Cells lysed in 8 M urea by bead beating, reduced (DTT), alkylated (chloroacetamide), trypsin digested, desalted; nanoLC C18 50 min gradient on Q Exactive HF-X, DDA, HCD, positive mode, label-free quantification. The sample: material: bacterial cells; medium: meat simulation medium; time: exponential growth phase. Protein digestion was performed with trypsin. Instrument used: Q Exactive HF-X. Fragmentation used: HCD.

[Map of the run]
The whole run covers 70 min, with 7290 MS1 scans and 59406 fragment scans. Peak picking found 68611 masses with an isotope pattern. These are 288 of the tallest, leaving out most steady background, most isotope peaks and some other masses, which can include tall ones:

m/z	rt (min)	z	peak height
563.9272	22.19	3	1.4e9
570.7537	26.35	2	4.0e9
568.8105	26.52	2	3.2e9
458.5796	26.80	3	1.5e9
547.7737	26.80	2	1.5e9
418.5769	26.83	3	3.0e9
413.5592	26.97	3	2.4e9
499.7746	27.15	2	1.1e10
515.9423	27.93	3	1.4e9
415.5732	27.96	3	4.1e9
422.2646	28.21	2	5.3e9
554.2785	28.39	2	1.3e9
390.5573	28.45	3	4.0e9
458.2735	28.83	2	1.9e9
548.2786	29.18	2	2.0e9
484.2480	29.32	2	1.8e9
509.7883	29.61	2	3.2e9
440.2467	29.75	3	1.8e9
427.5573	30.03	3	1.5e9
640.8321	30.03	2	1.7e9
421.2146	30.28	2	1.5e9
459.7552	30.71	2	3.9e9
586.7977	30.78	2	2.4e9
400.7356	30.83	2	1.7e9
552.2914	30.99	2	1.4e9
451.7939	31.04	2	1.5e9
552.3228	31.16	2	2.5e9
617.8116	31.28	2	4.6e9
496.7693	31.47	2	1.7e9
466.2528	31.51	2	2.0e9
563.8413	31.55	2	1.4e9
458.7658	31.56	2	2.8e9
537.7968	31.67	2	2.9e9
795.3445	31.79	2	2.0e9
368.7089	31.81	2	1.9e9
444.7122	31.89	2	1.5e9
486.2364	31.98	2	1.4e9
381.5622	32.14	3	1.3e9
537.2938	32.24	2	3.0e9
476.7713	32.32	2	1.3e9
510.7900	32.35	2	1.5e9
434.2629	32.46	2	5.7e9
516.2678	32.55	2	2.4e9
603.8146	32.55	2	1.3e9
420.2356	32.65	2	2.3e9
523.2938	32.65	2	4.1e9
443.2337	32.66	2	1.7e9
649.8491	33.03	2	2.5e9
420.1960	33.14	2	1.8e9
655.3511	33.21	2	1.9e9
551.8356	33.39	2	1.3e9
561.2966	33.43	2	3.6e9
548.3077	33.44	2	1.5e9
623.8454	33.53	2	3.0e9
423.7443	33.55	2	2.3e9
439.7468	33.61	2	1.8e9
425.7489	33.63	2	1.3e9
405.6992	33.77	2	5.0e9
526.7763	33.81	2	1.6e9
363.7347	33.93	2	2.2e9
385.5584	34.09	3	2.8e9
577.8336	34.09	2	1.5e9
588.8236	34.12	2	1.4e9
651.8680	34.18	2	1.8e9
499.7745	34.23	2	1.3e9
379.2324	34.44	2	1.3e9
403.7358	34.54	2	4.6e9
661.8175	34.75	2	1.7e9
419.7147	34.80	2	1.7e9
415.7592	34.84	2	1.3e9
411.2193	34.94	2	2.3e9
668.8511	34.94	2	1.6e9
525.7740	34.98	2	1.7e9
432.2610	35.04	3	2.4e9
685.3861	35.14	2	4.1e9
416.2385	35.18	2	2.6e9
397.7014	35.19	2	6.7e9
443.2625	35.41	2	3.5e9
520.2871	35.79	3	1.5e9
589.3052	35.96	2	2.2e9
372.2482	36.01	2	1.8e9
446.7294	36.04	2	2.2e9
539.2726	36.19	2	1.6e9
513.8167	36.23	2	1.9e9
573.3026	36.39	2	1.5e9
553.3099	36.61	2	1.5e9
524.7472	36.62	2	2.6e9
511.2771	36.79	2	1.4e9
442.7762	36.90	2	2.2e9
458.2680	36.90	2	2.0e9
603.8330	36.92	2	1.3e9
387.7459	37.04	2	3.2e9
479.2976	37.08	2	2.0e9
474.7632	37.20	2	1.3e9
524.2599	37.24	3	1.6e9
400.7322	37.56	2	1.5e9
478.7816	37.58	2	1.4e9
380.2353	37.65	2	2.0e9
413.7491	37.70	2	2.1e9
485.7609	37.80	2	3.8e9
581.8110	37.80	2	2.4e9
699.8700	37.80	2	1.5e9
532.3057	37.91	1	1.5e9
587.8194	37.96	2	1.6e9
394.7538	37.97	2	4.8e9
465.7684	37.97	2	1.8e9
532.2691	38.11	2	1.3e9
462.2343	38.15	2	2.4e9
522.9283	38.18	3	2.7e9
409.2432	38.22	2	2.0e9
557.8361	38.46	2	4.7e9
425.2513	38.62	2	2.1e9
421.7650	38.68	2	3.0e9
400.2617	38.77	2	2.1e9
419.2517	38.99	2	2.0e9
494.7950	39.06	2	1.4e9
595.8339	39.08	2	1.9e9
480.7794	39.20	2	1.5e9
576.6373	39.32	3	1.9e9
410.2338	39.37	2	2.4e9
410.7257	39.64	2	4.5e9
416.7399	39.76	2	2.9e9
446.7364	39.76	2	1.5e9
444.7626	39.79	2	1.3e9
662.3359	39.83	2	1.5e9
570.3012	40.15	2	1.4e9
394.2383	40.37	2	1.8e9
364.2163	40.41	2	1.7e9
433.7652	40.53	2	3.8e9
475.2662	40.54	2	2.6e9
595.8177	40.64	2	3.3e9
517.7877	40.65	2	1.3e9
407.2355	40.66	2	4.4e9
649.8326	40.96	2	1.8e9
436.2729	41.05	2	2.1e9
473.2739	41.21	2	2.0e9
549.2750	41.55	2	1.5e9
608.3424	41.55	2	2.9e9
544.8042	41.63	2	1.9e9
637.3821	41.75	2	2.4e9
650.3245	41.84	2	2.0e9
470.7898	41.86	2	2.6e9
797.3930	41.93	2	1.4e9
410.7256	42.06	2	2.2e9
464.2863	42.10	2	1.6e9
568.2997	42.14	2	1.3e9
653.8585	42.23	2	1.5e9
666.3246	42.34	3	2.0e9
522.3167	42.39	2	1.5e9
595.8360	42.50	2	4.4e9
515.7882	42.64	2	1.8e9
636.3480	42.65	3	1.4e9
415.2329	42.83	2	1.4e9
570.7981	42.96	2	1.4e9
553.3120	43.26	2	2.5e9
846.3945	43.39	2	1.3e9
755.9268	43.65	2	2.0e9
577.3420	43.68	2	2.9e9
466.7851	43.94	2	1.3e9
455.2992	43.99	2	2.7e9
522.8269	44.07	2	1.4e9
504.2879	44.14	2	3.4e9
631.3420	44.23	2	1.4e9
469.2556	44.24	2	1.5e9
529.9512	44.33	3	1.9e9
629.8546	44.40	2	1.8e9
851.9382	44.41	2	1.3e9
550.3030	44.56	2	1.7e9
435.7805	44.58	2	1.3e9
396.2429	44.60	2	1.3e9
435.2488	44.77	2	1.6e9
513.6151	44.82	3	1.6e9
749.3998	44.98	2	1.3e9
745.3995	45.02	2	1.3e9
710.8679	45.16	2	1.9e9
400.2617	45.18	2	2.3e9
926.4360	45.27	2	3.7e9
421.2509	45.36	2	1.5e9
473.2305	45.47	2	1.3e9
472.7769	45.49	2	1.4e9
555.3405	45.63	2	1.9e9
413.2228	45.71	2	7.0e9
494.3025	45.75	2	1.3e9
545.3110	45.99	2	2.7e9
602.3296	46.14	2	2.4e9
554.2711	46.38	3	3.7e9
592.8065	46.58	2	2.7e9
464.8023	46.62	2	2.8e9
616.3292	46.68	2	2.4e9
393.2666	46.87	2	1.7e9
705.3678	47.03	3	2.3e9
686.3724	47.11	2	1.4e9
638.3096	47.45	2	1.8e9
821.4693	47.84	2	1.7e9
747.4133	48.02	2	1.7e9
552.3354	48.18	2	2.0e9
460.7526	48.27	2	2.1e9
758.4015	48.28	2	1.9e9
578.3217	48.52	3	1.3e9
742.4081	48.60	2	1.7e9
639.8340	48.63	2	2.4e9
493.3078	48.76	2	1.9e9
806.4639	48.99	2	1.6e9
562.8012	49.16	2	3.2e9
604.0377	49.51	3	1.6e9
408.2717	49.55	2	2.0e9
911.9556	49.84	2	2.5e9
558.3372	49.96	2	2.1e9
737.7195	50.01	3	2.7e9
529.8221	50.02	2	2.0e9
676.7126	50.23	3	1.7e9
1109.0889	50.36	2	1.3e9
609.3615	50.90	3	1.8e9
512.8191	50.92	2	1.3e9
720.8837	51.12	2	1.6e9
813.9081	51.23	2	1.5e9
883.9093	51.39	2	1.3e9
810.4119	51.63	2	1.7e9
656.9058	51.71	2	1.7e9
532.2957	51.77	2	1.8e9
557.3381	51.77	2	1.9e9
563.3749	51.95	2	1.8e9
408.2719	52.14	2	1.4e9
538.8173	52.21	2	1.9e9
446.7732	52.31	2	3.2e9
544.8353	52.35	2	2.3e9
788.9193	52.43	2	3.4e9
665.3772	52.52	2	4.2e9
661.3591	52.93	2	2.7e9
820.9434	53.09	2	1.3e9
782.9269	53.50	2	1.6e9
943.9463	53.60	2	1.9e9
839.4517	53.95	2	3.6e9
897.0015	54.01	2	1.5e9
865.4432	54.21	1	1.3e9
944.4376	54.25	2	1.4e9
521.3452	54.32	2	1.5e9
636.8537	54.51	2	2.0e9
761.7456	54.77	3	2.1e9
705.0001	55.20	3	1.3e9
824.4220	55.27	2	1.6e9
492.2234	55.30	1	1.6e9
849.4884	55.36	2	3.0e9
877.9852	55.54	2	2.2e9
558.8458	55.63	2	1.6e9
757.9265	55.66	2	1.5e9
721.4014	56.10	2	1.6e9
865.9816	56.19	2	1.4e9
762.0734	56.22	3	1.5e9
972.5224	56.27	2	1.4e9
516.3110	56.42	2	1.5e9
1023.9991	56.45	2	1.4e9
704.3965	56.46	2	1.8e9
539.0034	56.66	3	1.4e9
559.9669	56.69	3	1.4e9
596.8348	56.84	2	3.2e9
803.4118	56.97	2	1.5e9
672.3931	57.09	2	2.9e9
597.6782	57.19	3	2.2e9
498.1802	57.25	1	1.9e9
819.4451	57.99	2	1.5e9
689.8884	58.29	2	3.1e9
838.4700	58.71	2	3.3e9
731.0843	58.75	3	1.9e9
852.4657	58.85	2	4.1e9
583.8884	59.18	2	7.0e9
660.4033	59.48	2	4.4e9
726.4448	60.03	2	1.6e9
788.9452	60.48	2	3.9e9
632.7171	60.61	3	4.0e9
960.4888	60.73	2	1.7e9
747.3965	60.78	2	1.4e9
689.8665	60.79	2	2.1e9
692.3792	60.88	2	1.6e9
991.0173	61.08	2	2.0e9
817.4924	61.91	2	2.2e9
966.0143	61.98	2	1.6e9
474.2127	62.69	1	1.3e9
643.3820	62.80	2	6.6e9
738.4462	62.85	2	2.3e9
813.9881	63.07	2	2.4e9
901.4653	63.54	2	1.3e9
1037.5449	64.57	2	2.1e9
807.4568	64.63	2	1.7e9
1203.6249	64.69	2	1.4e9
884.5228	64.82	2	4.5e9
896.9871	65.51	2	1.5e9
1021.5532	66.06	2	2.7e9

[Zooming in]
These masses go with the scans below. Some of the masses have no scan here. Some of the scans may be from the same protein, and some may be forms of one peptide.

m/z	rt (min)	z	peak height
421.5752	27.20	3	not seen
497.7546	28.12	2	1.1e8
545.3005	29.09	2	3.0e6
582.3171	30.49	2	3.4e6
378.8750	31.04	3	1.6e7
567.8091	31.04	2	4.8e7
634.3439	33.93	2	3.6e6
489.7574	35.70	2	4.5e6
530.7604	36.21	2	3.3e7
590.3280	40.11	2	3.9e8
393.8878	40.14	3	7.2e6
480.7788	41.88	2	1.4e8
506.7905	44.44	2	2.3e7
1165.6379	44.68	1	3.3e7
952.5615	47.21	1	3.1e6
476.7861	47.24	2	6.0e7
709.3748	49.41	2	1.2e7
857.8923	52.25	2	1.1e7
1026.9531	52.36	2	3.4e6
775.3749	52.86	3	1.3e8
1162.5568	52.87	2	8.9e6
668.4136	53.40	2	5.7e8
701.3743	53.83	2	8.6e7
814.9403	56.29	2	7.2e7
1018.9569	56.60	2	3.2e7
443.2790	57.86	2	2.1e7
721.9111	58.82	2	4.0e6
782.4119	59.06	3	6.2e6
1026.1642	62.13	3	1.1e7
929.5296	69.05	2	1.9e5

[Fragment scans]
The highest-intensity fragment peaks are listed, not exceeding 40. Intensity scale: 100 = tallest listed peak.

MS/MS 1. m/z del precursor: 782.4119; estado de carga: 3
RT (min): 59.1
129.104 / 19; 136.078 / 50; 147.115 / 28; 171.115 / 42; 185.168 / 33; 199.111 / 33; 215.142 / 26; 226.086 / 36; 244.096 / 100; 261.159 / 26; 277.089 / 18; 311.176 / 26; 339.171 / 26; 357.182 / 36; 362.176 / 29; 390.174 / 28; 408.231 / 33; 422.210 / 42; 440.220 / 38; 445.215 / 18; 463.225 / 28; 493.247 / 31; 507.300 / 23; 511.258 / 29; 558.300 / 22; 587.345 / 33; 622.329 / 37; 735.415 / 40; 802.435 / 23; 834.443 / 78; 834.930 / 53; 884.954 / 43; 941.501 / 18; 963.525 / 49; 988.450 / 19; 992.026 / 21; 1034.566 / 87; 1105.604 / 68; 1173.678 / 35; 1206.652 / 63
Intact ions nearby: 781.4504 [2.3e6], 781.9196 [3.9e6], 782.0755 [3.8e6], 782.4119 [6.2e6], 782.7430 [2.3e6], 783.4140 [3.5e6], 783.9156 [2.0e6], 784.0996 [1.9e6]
Fragment assignments: no ion series assigned
Candidate peptides: no peptide assigned

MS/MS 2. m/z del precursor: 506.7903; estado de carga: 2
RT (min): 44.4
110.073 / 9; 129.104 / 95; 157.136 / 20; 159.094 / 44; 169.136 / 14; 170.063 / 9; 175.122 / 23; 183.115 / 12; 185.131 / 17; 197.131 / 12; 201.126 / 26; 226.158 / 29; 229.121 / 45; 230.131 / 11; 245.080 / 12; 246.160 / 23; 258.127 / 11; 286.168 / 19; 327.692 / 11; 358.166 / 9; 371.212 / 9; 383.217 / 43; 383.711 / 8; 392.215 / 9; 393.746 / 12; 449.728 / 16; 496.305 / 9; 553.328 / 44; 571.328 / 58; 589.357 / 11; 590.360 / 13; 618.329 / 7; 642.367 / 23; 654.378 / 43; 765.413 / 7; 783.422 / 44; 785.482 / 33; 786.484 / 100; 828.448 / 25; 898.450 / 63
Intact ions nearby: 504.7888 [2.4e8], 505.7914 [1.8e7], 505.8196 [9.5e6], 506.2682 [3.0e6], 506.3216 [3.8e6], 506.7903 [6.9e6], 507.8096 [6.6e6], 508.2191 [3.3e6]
Fragment assignments: {"y1": 175.12, "y2": 246.16, "y5": 571.33, "y5++": 286.17, "y6": 642.37, "y7": 828.45, "b2": 185.13, "b3": 371.21, "a2": 157.14, "imm W": 159.09}
Candidate peptides:
1. IAWAPVEAR [secure]

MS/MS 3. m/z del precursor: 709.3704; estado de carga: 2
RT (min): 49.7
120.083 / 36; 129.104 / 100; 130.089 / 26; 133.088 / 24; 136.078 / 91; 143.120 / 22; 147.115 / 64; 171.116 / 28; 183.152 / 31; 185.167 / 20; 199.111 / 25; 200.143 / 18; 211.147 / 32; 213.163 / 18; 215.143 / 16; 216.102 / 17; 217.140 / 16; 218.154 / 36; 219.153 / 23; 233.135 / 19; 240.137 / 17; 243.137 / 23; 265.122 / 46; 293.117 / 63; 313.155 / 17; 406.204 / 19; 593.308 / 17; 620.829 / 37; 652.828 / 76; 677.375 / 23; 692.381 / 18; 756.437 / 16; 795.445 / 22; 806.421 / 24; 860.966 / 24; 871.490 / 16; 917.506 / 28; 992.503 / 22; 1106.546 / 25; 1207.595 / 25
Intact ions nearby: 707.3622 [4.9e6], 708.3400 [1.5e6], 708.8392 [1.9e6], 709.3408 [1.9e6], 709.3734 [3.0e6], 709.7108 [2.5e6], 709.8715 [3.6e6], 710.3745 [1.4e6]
Fragment assignments: {"y1": 147.12, "y2": 218.15, "y5": 593.31, "y6": 692.38, "y7": 806.42, "y8": 992.50, "y9": 1106.55, "y10": 1207.60, "y11++": 652.83, "b2": 211.15, "y1-H2O": 129.10, "y1-NH3": 130.09, "y2-H2O": 200.14, "y11-CH4SO++": 620.83, "a2": 183.15, "precursor-CH4SO++": 677.38, "internal PTN": 313.16}
Candidate peptides:
1. IPTNWNVDM[Oxidation]LAK [secure]

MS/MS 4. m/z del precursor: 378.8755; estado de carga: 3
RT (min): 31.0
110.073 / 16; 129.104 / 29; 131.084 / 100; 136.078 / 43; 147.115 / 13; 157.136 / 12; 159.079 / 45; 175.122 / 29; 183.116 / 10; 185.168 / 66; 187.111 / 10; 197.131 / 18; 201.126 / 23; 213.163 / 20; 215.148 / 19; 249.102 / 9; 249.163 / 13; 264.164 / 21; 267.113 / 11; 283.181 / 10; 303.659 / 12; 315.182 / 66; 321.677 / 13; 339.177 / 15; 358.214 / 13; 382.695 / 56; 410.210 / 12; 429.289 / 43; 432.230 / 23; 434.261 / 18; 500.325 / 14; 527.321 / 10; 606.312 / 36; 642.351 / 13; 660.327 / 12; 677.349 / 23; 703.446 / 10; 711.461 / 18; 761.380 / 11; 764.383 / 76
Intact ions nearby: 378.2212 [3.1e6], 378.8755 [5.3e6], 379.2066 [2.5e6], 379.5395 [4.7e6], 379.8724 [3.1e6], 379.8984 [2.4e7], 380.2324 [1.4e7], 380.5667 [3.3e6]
Fragment assignments: {"y1": 175.12, "y3": 434.26, "y5": 606.31, "y5++": 303.66, "y6": 677.35, "y6++": 339.18, "y7": 764.38, "y7++": 382.70, "y8++": 432.23, "b2": 159.08, "y6-NH3": 660.33, "a2": 131.08, "internal LV-CO": 185.17, "internal VS": 187.11, "internal LV": 213.16}
Candidate peptides:
1. SALVSAGDMKR [secure]

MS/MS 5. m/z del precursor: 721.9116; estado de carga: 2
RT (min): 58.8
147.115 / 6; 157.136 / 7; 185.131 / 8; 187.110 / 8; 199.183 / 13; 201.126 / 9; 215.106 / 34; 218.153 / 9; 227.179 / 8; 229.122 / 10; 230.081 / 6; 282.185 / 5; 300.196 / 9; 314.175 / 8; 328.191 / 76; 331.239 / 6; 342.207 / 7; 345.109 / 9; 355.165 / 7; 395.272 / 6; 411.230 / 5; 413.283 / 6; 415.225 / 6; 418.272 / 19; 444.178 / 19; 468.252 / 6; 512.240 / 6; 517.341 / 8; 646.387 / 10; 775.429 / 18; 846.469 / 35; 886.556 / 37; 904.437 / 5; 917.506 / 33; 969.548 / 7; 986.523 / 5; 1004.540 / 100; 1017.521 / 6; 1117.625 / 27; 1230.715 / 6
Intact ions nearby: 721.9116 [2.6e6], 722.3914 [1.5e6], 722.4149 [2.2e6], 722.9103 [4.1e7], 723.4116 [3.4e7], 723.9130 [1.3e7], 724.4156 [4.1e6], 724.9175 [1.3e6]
Fragment assignments: {"y1": 147.12, "y2": 218.15, "y8": 886.56, "b2": 215.11, "b4": 444.18, "y2-NH3": 201.13, "a2": 187.11}
Candidate peptides:
1. VDNDIPIIMLTAK [probable]
Likely co-fragmented peptide: VDLLSAAEEVSLAK/2 at m/z 722.91, with b3 328.19, y3 331.24, y4 418.27, y5 517.34, y6 646.39, y7 775.43, y8 846.47, y9 917.51, y10 1004.54, y11 1117.63, y12 1230.72

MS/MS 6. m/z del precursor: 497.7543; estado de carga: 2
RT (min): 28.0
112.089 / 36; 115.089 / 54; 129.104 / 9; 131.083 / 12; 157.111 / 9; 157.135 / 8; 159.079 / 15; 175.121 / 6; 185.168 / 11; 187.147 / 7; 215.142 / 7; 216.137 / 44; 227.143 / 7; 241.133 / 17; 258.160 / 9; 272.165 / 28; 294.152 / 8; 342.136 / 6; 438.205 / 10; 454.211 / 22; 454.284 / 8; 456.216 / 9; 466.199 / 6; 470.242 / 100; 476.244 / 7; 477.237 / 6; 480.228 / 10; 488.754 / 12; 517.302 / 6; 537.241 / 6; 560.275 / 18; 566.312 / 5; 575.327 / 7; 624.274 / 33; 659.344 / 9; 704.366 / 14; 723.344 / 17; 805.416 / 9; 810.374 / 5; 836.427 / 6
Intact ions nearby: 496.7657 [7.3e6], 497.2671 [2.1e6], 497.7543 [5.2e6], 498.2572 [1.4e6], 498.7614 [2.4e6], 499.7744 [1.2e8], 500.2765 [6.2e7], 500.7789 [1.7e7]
Against scan 4, this peptide measures about 140.11 Da lighter. Shared peaks include scan 4's b2. Moved by the same mass: scan 4's y3 to 294.15 (y2 here), y5 to 466.20 (y4 here), y6 to 537.24 (y5 here), y7 to 624.27 (y6 here).
Fragment assignments: {"y2": 294.15, "y4": 466.20, "y5": 537.24, "y6": 624.27, "y7": 723.34, "y8": 836.43, "b2": 159.08, "b3": 272.17, "y1-H2O": 129.10, "y6-CH4SO": 560.28, "y7-CH4SO": 659.34, "a2": 131.08, "precursor-H2O++": 488.75}
Candidate peptides:
1. SALVSAGDM[Oxidation]K [secure]

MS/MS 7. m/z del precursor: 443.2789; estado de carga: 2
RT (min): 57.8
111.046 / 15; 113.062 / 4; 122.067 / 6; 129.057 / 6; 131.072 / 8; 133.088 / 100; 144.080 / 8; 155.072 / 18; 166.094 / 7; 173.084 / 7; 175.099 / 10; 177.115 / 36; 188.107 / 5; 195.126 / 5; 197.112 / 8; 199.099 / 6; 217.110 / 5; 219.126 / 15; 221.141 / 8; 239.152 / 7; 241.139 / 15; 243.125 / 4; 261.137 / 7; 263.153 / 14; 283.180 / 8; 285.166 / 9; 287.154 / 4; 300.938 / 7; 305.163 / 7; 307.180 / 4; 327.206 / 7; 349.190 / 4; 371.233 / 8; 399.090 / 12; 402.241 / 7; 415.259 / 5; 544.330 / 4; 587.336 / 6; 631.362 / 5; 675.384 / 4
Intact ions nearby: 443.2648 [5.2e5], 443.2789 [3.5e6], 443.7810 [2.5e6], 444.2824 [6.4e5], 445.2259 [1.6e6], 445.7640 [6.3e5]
Fragment assignments: no ion series assigned
Candidate peptides: none found

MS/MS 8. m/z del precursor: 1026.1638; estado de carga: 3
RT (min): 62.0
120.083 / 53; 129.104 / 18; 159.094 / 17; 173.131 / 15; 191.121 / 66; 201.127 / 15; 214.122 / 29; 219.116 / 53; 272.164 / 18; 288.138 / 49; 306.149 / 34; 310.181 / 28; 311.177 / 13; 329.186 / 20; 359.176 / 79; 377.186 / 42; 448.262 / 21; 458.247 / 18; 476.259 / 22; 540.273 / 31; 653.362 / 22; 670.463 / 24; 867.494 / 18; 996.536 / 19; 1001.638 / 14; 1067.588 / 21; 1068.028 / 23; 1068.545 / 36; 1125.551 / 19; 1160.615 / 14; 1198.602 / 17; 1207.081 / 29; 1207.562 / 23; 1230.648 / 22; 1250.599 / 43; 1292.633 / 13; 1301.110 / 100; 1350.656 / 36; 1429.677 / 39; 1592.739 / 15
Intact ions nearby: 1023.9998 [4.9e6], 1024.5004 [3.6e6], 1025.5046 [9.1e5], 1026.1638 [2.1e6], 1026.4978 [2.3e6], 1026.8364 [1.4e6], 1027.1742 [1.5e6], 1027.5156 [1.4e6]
Fragment assignments: {"y2": 310.18, "y4": 540.27, "y5": 653.36, "y7": 867.49, "y8": 996.54, "y9": 1067.59, "y10": 1230.65, "y19++": 1068.03, "y20++": 1125.55, "y21++": 1207.08, "y22++": 1250.60, "y23++": 1301.11, "y24++": 1350.66, "y26++": 1429.68, "b2": 219.12, "b3": 306.15, "b4": 377.19, "b5": 476.26, "y1-H2O": 129.10, "b3-H2O": 288.14, "b4-H2O": 359.18, "b5-H2O": 458.25, "a2": 191.12, "a5": 448.26, "internal VT-CO": 173.13, "internal VT": 201.13, "internal AVT": 272.16, "imm F": 120.08}
Candidate peptides:
1. AFSAVTSYDGAMTDKATEYAETLLTEYK [probable]

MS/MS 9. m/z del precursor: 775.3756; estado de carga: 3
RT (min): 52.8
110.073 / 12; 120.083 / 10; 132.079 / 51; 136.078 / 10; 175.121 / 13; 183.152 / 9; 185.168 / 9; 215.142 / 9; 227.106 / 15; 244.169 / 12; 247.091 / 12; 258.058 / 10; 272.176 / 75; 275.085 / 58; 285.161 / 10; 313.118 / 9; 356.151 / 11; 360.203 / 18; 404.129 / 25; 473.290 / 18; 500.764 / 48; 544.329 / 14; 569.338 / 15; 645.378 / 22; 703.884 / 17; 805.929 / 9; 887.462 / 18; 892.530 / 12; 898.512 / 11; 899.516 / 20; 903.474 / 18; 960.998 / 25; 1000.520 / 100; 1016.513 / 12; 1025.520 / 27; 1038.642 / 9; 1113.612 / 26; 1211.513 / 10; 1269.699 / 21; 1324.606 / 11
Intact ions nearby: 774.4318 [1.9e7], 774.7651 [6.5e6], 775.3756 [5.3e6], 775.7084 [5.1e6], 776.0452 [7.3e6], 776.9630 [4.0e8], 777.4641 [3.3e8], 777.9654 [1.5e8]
Fragment assignments: {"y1": 175.12, "y3": 360.20, "y4": 473.29, "y5": 544.33, "y6": 645.38, "y8": 903.47, "y9": 1000.52, "y9++": 500.76, "y10": 1113.61, "y12": 1269.70, "y13++": 703.88, "y15++": 805.93, "y16++": 887.46, "y17++": 961.00, "y18++": 1025.52, "b2": 275.09, "b3": 404.13, "b10": 1211.51, "b11": 1324.61, "y18-H2O++": 1016.51, "b2-NH3": 258.06, "a2": 247.09, "internal PE": 227.11, "internal PEE": 356.15, "imm H": 110.07, "imm F": 120.08, "imm Y": 136.08}
Candidate peptides:
1. NC[Carbamidomethyl]EFYGFHGVLPEETALGQR [secure]

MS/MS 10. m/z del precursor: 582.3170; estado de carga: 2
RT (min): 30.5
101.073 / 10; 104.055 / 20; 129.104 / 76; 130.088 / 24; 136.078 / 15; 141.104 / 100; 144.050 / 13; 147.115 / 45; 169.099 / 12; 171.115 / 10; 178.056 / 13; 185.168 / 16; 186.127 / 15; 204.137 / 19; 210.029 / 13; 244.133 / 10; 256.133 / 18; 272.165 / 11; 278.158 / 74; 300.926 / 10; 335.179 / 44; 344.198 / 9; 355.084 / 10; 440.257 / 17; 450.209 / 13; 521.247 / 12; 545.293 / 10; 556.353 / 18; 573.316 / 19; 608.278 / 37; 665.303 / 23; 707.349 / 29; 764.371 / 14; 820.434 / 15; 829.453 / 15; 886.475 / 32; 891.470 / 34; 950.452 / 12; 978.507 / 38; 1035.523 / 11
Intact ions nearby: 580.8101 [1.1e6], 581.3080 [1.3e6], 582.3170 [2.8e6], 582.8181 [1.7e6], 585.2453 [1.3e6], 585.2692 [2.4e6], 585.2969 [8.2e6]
Fragment assignments: {"y1": 147.12, "y2": 278.16, "y4": 450.21, "y5": 521.25, "y6": 608.28, "y7": 707.35, "y8": 820.43, "y9": 891.47, "y10": 978.51, "b1": 186.13, "b3": 344.20, "b5": 556.35, "b9": 886.48, "y1-H2O": 129.10, "y1-NH3": 130.09, "b2-NH3": 256.13, "b4-NH3": 440.26, "precursor-H2O++": 573.32, "internal SAL": 272.17, "imm M": 104.06}
Candidate peptides:
1. [Carbamidomethyl]-KSALVSAGDMK [favoured]
2. K[Carbamidomethyl]SALVSAGDMK [outside chance]
The site of the modification is ambiguous.

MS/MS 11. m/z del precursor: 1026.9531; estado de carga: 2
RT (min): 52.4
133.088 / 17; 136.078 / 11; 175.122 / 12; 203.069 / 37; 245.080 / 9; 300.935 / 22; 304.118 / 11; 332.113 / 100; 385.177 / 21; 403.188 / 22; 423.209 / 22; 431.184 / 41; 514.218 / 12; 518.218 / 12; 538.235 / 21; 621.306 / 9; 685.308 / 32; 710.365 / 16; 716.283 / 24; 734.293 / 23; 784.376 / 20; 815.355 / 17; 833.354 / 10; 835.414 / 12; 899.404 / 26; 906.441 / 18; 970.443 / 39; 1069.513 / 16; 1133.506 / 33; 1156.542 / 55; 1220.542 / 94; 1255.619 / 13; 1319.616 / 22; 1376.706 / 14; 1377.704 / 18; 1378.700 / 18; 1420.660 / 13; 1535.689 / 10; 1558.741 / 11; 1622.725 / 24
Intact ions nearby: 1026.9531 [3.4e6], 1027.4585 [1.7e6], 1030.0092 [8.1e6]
Fragment assignments: {"y1": 175.12, "y3": 423.21, "y4": 538.24, "y5": 685.31, "y6": 784.38, "y7": 899.40, "y8": 970.44, "y9": 1133.51, "y10": 1220.54, "y11": 1319.62, "y12": 1420.66, "y13": 1535.69, "y14": 1622.73, "b2": 203.07, "b3": 332.11, "b4": 431.18, "b5": 518.22, "b7": 734.29, "y5-CH4SO": 621.31, "y8-CH4SO": 906.44, "y9-CH4SO": 1069.51, "y10-CH4SO": 1156.54, "y11-CH4SO": 1255.62, "b7-H2O": 716.28, "b8-H2O": 815.36, "a3": 304.12, "a4": 403.19, "internal DE": 245.08, "imm Y": 136.08}
Candidate peptides:
1. SDEVSDTVSYADVFDTM[Oxidation]R [secure]

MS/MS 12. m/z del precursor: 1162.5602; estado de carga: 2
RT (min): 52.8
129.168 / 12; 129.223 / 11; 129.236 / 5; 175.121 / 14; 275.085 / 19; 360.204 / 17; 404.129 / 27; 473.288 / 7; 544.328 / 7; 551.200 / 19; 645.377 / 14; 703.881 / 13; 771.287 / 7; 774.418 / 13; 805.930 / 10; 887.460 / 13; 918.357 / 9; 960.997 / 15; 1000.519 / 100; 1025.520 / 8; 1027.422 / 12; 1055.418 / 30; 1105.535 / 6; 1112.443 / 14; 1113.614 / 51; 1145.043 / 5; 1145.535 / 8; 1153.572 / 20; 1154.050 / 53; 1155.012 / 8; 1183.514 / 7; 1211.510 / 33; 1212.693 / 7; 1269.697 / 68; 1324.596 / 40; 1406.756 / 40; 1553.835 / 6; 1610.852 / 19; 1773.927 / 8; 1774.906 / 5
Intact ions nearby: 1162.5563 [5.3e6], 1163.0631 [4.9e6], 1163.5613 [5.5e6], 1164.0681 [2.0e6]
The same neutral mass as scan 9, in a different charge state and at about the same time. Shared peaks include scan 9's y9, y10, y12, y13++, y15++, y16++, y17++ and y18++.
Fragment assignments: {"y1": 175.12, "y3": 360.20, "y4": 473.29, "y5": 544.33, "y6": 645.38, "y7": 774.42, "y9": 1000.52, "y10": 1113.61, "y12": 1269.70, "y13": 1406.76, "y13++": 703.88, "y14": 1553.84, "y15": 1610.85, "y15++": 805.93, "y16": 1773.93, "y16++": 887.46, "y17++": 961.00, "y18++": 1025.52, "y19++": 1105.54, "b2": 275.09, "b3": 404.13, "b4": 551.20, "b6": 771.29, "b7": 918.36, "b8": 1055.42, "b9": 1112.44, "b10": 1211.51, "b11": 1324.60, "a8": 1027.42, "a10": 1183.51, "precursor-NH3++": 1154.05}
Candidate peptides:
1. NC[Carbamidomethyl]EFYGFHGVLPEETALGQR [secure]

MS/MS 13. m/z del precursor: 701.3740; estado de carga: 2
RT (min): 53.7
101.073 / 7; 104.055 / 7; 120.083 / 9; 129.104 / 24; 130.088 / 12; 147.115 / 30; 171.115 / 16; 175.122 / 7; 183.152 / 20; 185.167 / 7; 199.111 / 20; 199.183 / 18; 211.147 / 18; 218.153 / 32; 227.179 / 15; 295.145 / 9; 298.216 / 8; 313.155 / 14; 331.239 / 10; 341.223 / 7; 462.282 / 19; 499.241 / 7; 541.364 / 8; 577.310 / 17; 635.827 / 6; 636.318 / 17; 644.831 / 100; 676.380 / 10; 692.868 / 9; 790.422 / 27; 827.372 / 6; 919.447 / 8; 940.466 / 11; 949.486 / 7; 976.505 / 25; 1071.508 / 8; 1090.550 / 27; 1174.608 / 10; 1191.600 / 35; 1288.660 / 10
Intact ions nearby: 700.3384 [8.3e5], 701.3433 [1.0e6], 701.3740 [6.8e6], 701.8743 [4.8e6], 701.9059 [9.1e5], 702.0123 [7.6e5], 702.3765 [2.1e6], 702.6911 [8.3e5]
Relative to scan 3, this peptide measures about 15.99 Da lighter. The peaks in common include that scan's b2, y1 and y2. Moved by the same mass: scan 3's y5 to 577.31, y6 to 676.38, y7 to 790.42, y8 to 976.51, y9 to 1090.55.
Fragment assignments: {"y1": 147.12, "y2": 218.15, "y3": 331.24, "y4": 462.28, "y5": 577.31, "y6": 676.38, "y7": 790.42, "y8": 976.51, "y9": 1090.55, "y10": 1191.60, "y11": 1288.66, "y11++": 644.83, "b2": 211.15, "b8": 940.47, "b9": 1071.51, "y1-H2O": 129.10, "y1-NH3": 130.09, "y11-H2O++": 635.83, "y11-NH3++": 636.32, "a2": 183.15, "internal PT-CO": 171.12, "internal PT": 199.11, "internal PTN-H2O": 295.15, "internal PTN": 313.16, "internal PTNW": 499.24, "imm M": 104.06}
Candidate peptides:
1. IPTNWNVDMLAK [secure]

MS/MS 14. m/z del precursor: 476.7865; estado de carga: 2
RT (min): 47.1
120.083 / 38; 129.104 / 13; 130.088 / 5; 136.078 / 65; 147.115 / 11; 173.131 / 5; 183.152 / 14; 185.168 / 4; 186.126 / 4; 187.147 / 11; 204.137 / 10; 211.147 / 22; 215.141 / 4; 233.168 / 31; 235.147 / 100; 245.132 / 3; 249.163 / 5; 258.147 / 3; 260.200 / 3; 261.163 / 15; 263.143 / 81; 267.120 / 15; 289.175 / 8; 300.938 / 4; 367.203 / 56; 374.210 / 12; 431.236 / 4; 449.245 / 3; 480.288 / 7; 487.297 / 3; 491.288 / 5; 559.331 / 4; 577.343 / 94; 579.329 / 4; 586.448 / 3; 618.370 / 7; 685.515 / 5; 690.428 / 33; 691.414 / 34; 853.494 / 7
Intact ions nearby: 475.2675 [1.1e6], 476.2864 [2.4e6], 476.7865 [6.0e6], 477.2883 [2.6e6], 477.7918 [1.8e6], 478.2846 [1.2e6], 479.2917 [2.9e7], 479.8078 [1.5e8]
Fragment assignments: {"y1": 147.12, "y2": 204.14, "y3": 367.20, "y4": 480.29, "y5": 577.34, "y5++": 289.18, "y6": 690.43, "y7": 853.49, "b2": 263.14, "y1-H2O": 129.10, "y1-NH3": 130.09, "y2-H2O": 186.13, "b2-H2O": 245.13, "a2": 235.15, "internal IP-CO": 183.15, "internal IP": 211.15, "internal YIP": 374.21, "internal PIYG": 431.24, "internal YIPI": 487.30, "imm Y": 136.08}
Candidate peptides:
1. VYIPIYGK [secure]

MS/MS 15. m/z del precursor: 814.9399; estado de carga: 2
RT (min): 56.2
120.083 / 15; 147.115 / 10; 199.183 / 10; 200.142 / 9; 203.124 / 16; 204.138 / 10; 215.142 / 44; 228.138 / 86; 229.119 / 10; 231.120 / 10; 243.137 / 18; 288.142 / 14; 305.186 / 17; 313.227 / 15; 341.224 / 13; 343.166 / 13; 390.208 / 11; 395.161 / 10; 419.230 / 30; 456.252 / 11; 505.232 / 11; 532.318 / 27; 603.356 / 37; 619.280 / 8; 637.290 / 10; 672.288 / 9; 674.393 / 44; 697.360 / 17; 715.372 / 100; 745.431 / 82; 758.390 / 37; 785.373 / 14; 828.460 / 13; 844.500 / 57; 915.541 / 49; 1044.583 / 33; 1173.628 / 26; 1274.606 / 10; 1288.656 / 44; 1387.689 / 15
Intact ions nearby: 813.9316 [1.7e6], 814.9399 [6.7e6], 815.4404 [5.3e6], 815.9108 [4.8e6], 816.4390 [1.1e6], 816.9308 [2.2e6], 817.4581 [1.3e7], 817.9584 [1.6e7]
Fragment assignments: {"y1": 147.12, "y2": 204.14, "y3": 305.19, "y4": 419.23, "y5": 532.32, "y6": 603.36, "y7": 674.39, "y8": 745.43, "y9": 844.50, "y10": 915.54, "y11": 1044.58, "y12": 1173.63, "y13": 1288.66, "b3": 228.14, "b4": 341.22, "b5": 456.25, "b8": 785.37, "a3": 200.14, "a4": 313.23, "internal LD": 229.12}
Candidate peptides:
1. GGLLDEEAVAAALNTGK [secure]

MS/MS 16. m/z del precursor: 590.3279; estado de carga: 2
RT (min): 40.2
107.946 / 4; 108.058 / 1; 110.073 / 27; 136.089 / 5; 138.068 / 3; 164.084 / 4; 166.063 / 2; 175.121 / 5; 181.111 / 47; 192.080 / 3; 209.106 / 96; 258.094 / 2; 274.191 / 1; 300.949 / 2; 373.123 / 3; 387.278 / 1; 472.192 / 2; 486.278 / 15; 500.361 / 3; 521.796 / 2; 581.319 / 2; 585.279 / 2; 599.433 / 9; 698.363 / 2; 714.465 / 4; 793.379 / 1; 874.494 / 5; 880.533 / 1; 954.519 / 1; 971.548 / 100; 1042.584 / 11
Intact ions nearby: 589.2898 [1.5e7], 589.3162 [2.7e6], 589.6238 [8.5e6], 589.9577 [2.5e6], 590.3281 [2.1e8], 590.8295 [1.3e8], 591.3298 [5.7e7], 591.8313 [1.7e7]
Fragment assignments: {"y1": 175.12, "y2": 274.19, "y3": 387.28, "y4": 500.36, "y5": 599.43, "y6": 714.47, "y7": 874.49, "y8": 971.55, "y8++": 486.28, "y9": 1042.58, "y9++": 521.80, "b2": 209.11, "b7": 793.38, "y8-NH3": 954.52, "a2": 181.11, "precursor-H2O++": 581.32, "internal PC[Carbamidomethyl]": 258.09, "internal PC[Carbamidomethyl]D": 373.12, "internal PC[Carbamidomethyl]DV": 472.19, "internal PC[Carbamidomethyl]DVL": 585.28, "internal PC[Carbamidomethyl]DVLI": 698.36, "imm H": 110.07}
Candidate peptides:
1. HAPC[Carbamidomethyl]DVLIVR [secure]

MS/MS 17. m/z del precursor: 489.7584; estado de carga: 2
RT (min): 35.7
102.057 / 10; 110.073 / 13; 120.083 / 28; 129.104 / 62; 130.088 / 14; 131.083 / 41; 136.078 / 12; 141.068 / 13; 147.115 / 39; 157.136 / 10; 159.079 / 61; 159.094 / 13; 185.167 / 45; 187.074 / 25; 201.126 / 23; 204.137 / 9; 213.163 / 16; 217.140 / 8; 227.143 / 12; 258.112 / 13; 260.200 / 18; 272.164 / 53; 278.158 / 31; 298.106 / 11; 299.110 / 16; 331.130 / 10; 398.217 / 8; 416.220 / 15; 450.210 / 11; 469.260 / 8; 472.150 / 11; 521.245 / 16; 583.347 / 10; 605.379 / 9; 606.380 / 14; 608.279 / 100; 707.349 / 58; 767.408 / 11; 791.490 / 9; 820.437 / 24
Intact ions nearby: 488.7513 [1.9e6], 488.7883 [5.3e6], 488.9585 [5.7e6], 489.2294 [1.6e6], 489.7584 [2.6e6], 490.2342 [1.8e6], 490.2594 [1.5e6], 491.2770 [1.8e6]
Against scan 6, this peptide measures about 15.99 Da lighter. The peaks in common include that scan's b2 and b3. Shifted by that mass: that scan's y2 to 278.16, y4 to 450.21, y5 to 521.25, y6 to 608.28, y7 to 707.35.
Fragment assignments: {"y1": 147.12, "y2": 278.16, "y4": 450.21, "y5": 521.25, "y6": 608.28, "y7": 707.35, "y8": 820.44, "b2": 159.08, "b3": 272.16, "y1-H2O": 129.10, "y1-NH3": 130.09, "b2-H2O": 141.07, "a2": 131.08, "internal LV-CO": 185.17, "internal LV": 213.16, "internal SAGD": 331.13}
Candidate peptides:
1. SALVSAGDMK [secure]

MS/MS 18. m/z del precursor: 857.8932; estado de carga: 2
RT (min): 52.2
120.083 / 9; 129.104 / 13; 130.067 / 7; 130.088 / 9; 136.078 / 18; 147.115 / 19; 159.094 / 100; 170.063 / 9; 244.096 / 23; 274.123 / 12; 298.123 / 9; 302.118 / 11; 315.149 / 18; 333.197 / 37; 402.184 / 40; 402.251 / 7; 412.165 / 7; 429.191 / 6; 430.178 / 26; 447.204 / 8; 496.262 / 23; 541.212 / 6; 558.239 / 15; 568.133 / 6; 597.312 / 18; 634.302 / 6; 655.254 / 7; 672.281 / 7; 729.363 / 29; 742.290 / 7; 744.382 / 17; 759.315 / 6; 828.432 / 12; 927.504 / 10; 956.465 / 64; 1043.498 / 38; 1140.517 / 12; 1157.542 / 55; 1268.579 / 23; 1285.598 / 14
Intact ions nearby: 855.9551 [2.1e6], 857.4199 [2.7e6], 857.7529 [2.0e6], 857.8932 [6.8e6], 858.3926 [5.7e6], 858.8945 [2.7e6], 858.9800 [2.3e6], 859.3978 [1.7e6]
Fragment assignments: {"y1": 147.12, "y2": 333.20, "y3": 496.26, "y4": 597.31, "y5": 744.38, "y7": 956.47, "y8": 1043.50, "y9": 1157.54, "y10": 1285.60, "b3": 244.10, "b4": 430.18, "b5": 558.24, "b6": 672.28, "b7": 759.32, "y1-H2O": 129.10, "y1-NH3": 130.09, "y9-NH3": 1140.52, "y10-NH3": 1268.58, "y10-H2O++": 634.30, "b4-H2O": 412.17, "b5-NH3": 541.21, "b6-NH3": 655.25, "b7-NH3": 742.29, "a4": 402.18, "internal DW-CO": 274.12, "internal DW": 302.12, "internal WQ": 315.15, "internal WQN": 429.19, "imm F": 120.08, "imm Y": 136.08, "imm W": 159.09}
Candidate peptides:
1. AGDWQNSPDFTYWK [secure]
Likely co-fragmented peptide: GALKTESDNEGYETFVVPDDIGGR/3 at m/z 857.08, with y4 402.25, y7 729.36, y8 828.43, y9 927.50

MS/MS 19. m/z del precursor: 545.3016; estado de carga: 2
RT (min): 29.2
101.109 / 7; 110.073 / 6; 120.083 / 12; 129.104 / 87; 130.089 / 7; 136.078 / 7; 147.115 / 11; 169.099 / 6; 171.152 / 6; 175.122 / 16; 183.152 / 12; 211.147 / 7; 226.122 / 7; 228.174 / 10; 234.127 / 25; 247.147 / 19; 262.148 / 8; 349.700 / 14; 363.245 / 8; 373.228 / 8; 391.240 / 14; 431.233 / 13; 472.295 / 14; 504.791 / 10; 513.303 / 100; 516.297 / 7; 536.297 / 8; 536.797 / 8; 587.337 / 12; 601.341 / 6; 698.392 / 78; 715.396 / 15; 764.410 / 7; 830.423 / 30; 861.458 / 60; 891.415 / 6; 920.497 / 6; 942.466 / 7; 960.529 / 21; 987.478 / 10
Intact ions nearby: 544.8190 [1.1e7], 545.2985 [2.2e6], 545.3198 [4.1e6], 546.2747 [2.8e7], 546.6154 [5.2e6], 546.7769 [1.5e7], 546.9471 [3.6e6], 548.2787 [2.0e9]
Fragment assignments: no ion series assigned
Candidate peptides: not identified

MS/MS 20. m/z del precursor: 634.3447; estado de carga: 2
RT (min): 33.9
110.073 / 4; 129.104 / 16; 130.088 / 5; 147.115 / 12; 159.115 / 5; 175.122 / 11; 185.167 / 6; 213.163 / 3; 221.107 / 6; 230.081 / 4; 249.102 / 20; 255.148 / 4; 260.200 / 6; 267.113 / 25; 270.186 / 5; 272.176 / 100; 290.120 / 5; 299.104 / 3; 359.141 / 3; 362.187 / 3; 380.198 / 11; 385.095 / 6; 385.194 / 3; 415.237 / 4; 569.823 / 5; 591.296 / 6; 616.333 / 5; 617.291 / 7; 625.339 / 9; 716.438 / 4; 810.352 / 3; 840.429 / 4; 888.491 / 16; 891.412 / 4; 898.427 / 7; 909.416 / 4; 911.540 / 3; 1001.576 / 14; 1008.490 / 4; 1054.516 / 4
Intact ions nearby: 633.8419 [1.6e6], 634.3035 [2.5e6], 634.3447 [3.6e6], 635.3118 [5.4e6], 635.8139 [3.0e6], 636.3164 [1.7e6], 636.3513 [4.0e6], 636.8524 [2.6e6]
Fragment assignments: {"y1": 147.12, "y2": 260.20, "y7": 716.44, "y9": 888.49, "y10": 1001.58, "y11++": 569.82, "b2": 267.11, "b3": 380.20, "b8": 810.35, "b9": 909.42, "b10": 1008.49, "y1-H2O": 129.10, "y1-NH3": 130.09, "b2-H2O": 249.10, "b3-H2O": 362.19, "b9-H2O": 891.41, "precursor-H2O++": 625.34, "internal VI-CO": 185.17, "internal VI": 213.16, "internal GDG": 230.08, "imm H": 110.07}
Candidate peptides:
1. EHLGDGSNVVIK [secure]

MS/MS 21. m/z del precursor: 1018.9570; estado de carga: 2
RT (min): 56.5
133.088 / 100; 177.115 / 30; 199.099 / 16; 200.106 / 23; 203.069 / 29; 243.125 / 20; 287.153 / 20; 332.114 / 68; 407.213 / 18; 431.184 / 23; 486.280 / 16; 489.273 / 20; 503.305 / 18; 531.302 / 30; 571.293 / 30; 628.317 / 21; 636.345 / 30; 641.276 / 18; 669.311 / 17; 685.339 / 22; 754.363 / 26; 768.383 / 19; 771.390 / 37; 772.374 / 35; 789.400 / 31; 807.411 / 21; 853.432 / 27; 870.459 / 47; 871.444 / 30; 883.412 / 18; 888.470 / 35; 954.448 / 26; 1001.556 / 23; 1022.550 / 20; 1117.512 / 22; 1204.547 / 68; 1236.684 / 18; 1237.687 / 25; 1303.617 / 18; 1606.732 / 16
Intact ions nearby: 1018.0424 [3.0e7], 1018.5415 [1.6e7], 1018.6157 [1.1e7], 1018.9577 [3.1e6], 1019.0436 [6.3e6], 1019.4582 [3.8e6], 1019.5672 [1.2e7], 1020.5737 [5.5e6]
Relative to scan 11, the neutral mass is about 15.99 Da lighter. Shared peaks include scan 11's b2, b3 and b4. Shifted by that mass: scan 11's y3 to 407.21, y5 to 669.31, y6 to 768.38, y7 to 883.41, y8 to 954.45.
Fragment assignments: {"y3": 407.21, "y5": 669.31, "y6": 768.38, "y7": 883.41, "y8": 954.45, "y9": 1117.51, "y10": 1204.55, "y11": 1303.62, "y14": 1606.73, "b2": 203.07, "b3": 332.11, "b4": 431.18}
Candidate peptides:
1. SDEVSDTVSYADVFDTMR [secure]

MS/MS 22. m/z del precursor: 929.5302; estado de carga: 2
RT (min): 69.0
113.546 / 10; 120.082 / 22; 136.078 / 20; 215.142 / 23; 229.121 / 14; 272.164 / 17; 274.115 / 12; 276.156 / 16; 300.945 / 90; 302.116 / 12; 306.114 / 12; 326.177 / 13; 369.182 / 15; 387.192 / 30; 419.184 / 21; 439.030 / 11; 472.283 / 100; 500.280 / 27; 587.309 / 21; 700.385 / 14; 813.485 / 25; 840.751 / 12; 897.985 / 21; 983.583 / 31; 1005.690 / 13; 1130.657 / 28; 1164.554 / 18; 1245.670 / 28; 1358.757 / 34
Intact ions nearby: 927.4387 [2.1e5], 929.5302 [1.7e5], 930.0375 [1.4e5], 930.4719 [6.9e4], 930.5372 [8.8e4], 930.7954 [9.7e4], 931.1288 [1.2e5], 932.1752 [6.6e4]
Fragment assignments: {"y2": 276.16, "y4": 472.28, "y5": 587.31, "y6": 700.39, "y7": 813.49, "y9": 983.58, "y10": 1130.66, "y11": 1245.67, "y12": 1358.76, "b2": 229.12, "b4": 387.19, "b5": 500.28, "b4-H2O": 369.18, "internal TGL": 272.16, "internal IDP": 326.18, "imm F": 120.08}
Candidate peptides:
1. IDTGLLDFGLIIDPVEK [secure]

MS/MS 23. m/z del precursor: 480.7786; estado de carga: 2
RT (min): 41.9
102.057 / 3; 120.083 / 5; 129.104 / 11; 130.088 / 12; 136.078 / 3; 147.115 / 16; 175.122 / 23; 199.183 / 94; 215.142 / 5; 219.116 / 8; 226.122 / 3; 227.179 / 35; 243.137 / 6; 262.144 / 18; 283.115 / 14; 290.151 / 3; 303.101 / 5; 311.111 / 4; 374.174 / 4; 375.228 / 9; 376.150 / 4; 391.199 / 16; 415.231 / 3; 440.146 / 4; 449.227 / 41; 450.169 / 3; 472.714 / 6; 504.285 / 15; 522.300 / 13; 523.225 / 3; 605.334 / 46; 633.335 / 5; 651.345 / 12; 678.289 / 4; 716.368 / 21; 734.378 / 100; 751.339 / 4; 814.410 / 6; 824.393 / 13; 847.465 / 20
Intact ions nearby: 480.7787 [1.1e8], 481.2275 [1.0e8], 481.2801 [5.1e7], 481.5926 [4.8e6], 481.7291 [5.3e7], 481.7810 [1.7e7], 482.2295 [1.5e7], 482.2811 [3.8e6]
Fragment assignments: {"y1": 175.12, "y2": 290.15, "y3": 391.20, "y4": 504.29, "y5": 605.33, "y6": 734.38, "y7": 847.47, "b2": 227.18, "y3-NH3": 374.17, "y6-H2O": 716.37, "y7-H2O++": 415.23, "a2": 199.18, "internal TL": 215.14, "internal LE": 243.14, "imm E": 102.06}
Candidate peptides:
1. LLETLTDR [secure]
Likely co-fragmented peptide: M[Oxidation]YEFLDK/2 at m/z 481.23, with y1 147.12, y2 262.14, b2 311.11, y3 375.23, y4 522.30, y5 651.35, y6 814.41

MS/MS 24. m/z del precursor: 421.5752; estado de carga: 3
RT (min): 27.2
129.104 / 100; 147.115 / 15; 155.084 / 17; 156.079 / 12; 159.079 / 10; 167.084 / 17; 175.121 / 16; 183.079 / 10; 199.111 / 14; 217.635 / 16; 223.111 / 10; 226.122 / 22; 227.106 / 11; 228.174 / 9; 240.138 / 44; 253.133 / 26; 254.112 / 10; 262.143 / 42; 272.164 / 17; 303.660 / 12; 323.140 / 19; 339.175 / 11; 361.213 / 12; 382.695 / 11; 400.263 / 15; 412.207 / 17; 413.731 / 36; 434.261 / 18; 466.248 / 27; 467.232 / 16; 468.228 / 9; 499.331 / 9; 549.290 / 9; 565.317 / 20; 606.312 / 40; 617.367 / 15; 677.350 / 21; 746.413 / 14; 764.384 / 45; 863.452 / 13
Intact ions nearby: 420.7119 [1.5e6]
Compared with scan 4, this peptide measures about 128.10 Da heavier. Shared peaks include that scan's y1, y3, y5, y5++, y6, y6++, y7 and y7++.
Fragment assignments: {"y1": 175.12, "y3": 434.26, "y3++": 217.64, "y4": 549.29, "y5": 606.31, "y5++": 303.66, "y6": 677.35, "y6++": 339.18, "y7": 764.38, "y7++": 382.70, "y8": 863.45, "b4": 400.26, "b5": 499.33, "b2-NH3": 199.11, "internal SAL": 272.16}
Candidate peptides:
1. KSALVSAGDMKR [secure]

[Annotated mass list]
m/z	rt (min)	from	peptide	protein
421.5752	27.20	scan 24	KSALVSAGDMKR	rpmI
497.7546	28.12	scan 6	SALVSAGDM[Oxidation]K	rpmI
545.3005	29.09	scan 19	unknown	-
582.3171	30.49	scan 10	[Carbamidomethyl]-KSALVSAGDMK (site uncertain)	rpmI
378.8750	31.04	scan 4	SALVSAGDMKR	rpmI
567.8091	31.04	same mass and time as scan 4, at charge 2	SALVSAGDMKR	rpmI
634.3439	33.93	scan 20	EHLGDGSNVVIK	Heme response regulator HssR (A0A1D2K8M2)
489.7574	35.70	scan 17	SALVSAGDMK	rpmI
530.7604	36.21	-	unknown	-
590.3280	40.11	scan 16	HAPC[Carbamidomethyl]DVLIVR	Universal stress protein (A0A1D2JZV5)
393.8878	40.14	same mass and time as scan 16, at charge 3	HAPC[Carbamidomethyl]DVLIVR	Universal stress protein (A0A1D2JZV5)
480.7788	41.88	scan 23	LLETLTDR	folB
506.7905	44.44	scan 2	IAWAPVEAR	Hydroxyacid dehydrogenase (A0A1D2LVK5)
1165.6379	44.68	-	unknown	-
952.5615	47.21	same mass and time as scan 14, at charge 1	VYIPIYGK	rlmBB
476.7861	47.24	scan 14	VYIPIYGK	rlmBB
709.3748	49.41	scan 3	IPTNWNVDM[Oxidation]LAK	rlmBB
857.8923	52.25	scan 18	AGDWQNSPDFTYWK	Hydroxyacid dehydrogenase (A0A1D2LVK5)
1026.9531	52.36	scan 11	SDEVSDTVSYADVFDTM[Oxidation]R	folB
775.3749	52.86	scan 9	NC[Carbamidomethyl]EFYGFHGVLPEETALGQR	folB
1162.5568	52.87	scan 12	NC[Carbamidomethyl]EFYGFHGVLPEETALGQR	folB
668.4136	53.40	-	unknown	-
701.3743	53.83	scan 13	IPTNWNVDMLAK	rlmBB
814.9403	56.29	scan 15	GGLLDEEAVAAALNTGK	Hydroxyacid dehydrogenase (A0A1D2LVK5)
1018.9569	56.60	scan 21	SDEVSDTVSYADVFDTMR	folB
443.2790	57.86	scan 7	unknown	-
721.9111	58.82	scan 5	VDNDIPIIMLTAK	Heme response regulator HssR (A0A1D2K8M2)
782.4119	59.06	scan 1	unknown	-
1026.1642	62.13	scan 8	AFSAVTSYDGAMTDKATEYAETLLTEYK	Universal stress protein (A0A1D2JZV5)
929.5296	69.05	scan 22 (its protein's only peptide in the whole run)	IDTGLLDFGLIIDPVEK	Putative HTH-type transcriptional regulator, LysR family (A0A2X0R5I0) (rests on one peptide)

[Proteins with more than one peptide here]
- Scans 2, 15 and 18: 3 peptides of Hydroxyacid dehydrogenase (CNY62_12065, A0A1D2LVK5). These scans cover residues 129-142, 240-256 and 288-296 of its 321 residues.
- Scans 3, 13 and 14: 2 peptides of RNA methyltransferase (rlmBB, A0A1D2LU52). These scans cover residues 59-70 and 227-234 of its 260 residues.
- Scans 4, 6, 10, 17 and 24: 4 peptides of Large ribosomal subunit protein bL35 (rpmI, A0A1D2KL98). These scans cover residues 46-57 of its 66 residues.
- Scans 5 and 20: 2 peptides of Heme response regulator HssR (CNY62_08885, A0A1D2K8M2). These scans cover residues 69-81 and 199-210 of its 223 residues.
- Scans 8 and 16: 2 peptides of Universal stress protein (BTBSAS_10282, A0A1D2JZV5). These scans cover residues 46-73 and 135-144 of its 153 residues.
- Scans 9, 11, 12, 21 and 23: 3 peptides of 7,8-dihydroneopterin aldolase (folB, A0A1D2LGS3). These scans cover residues 8-27, 44-61 and 71-78 of its 123 residues.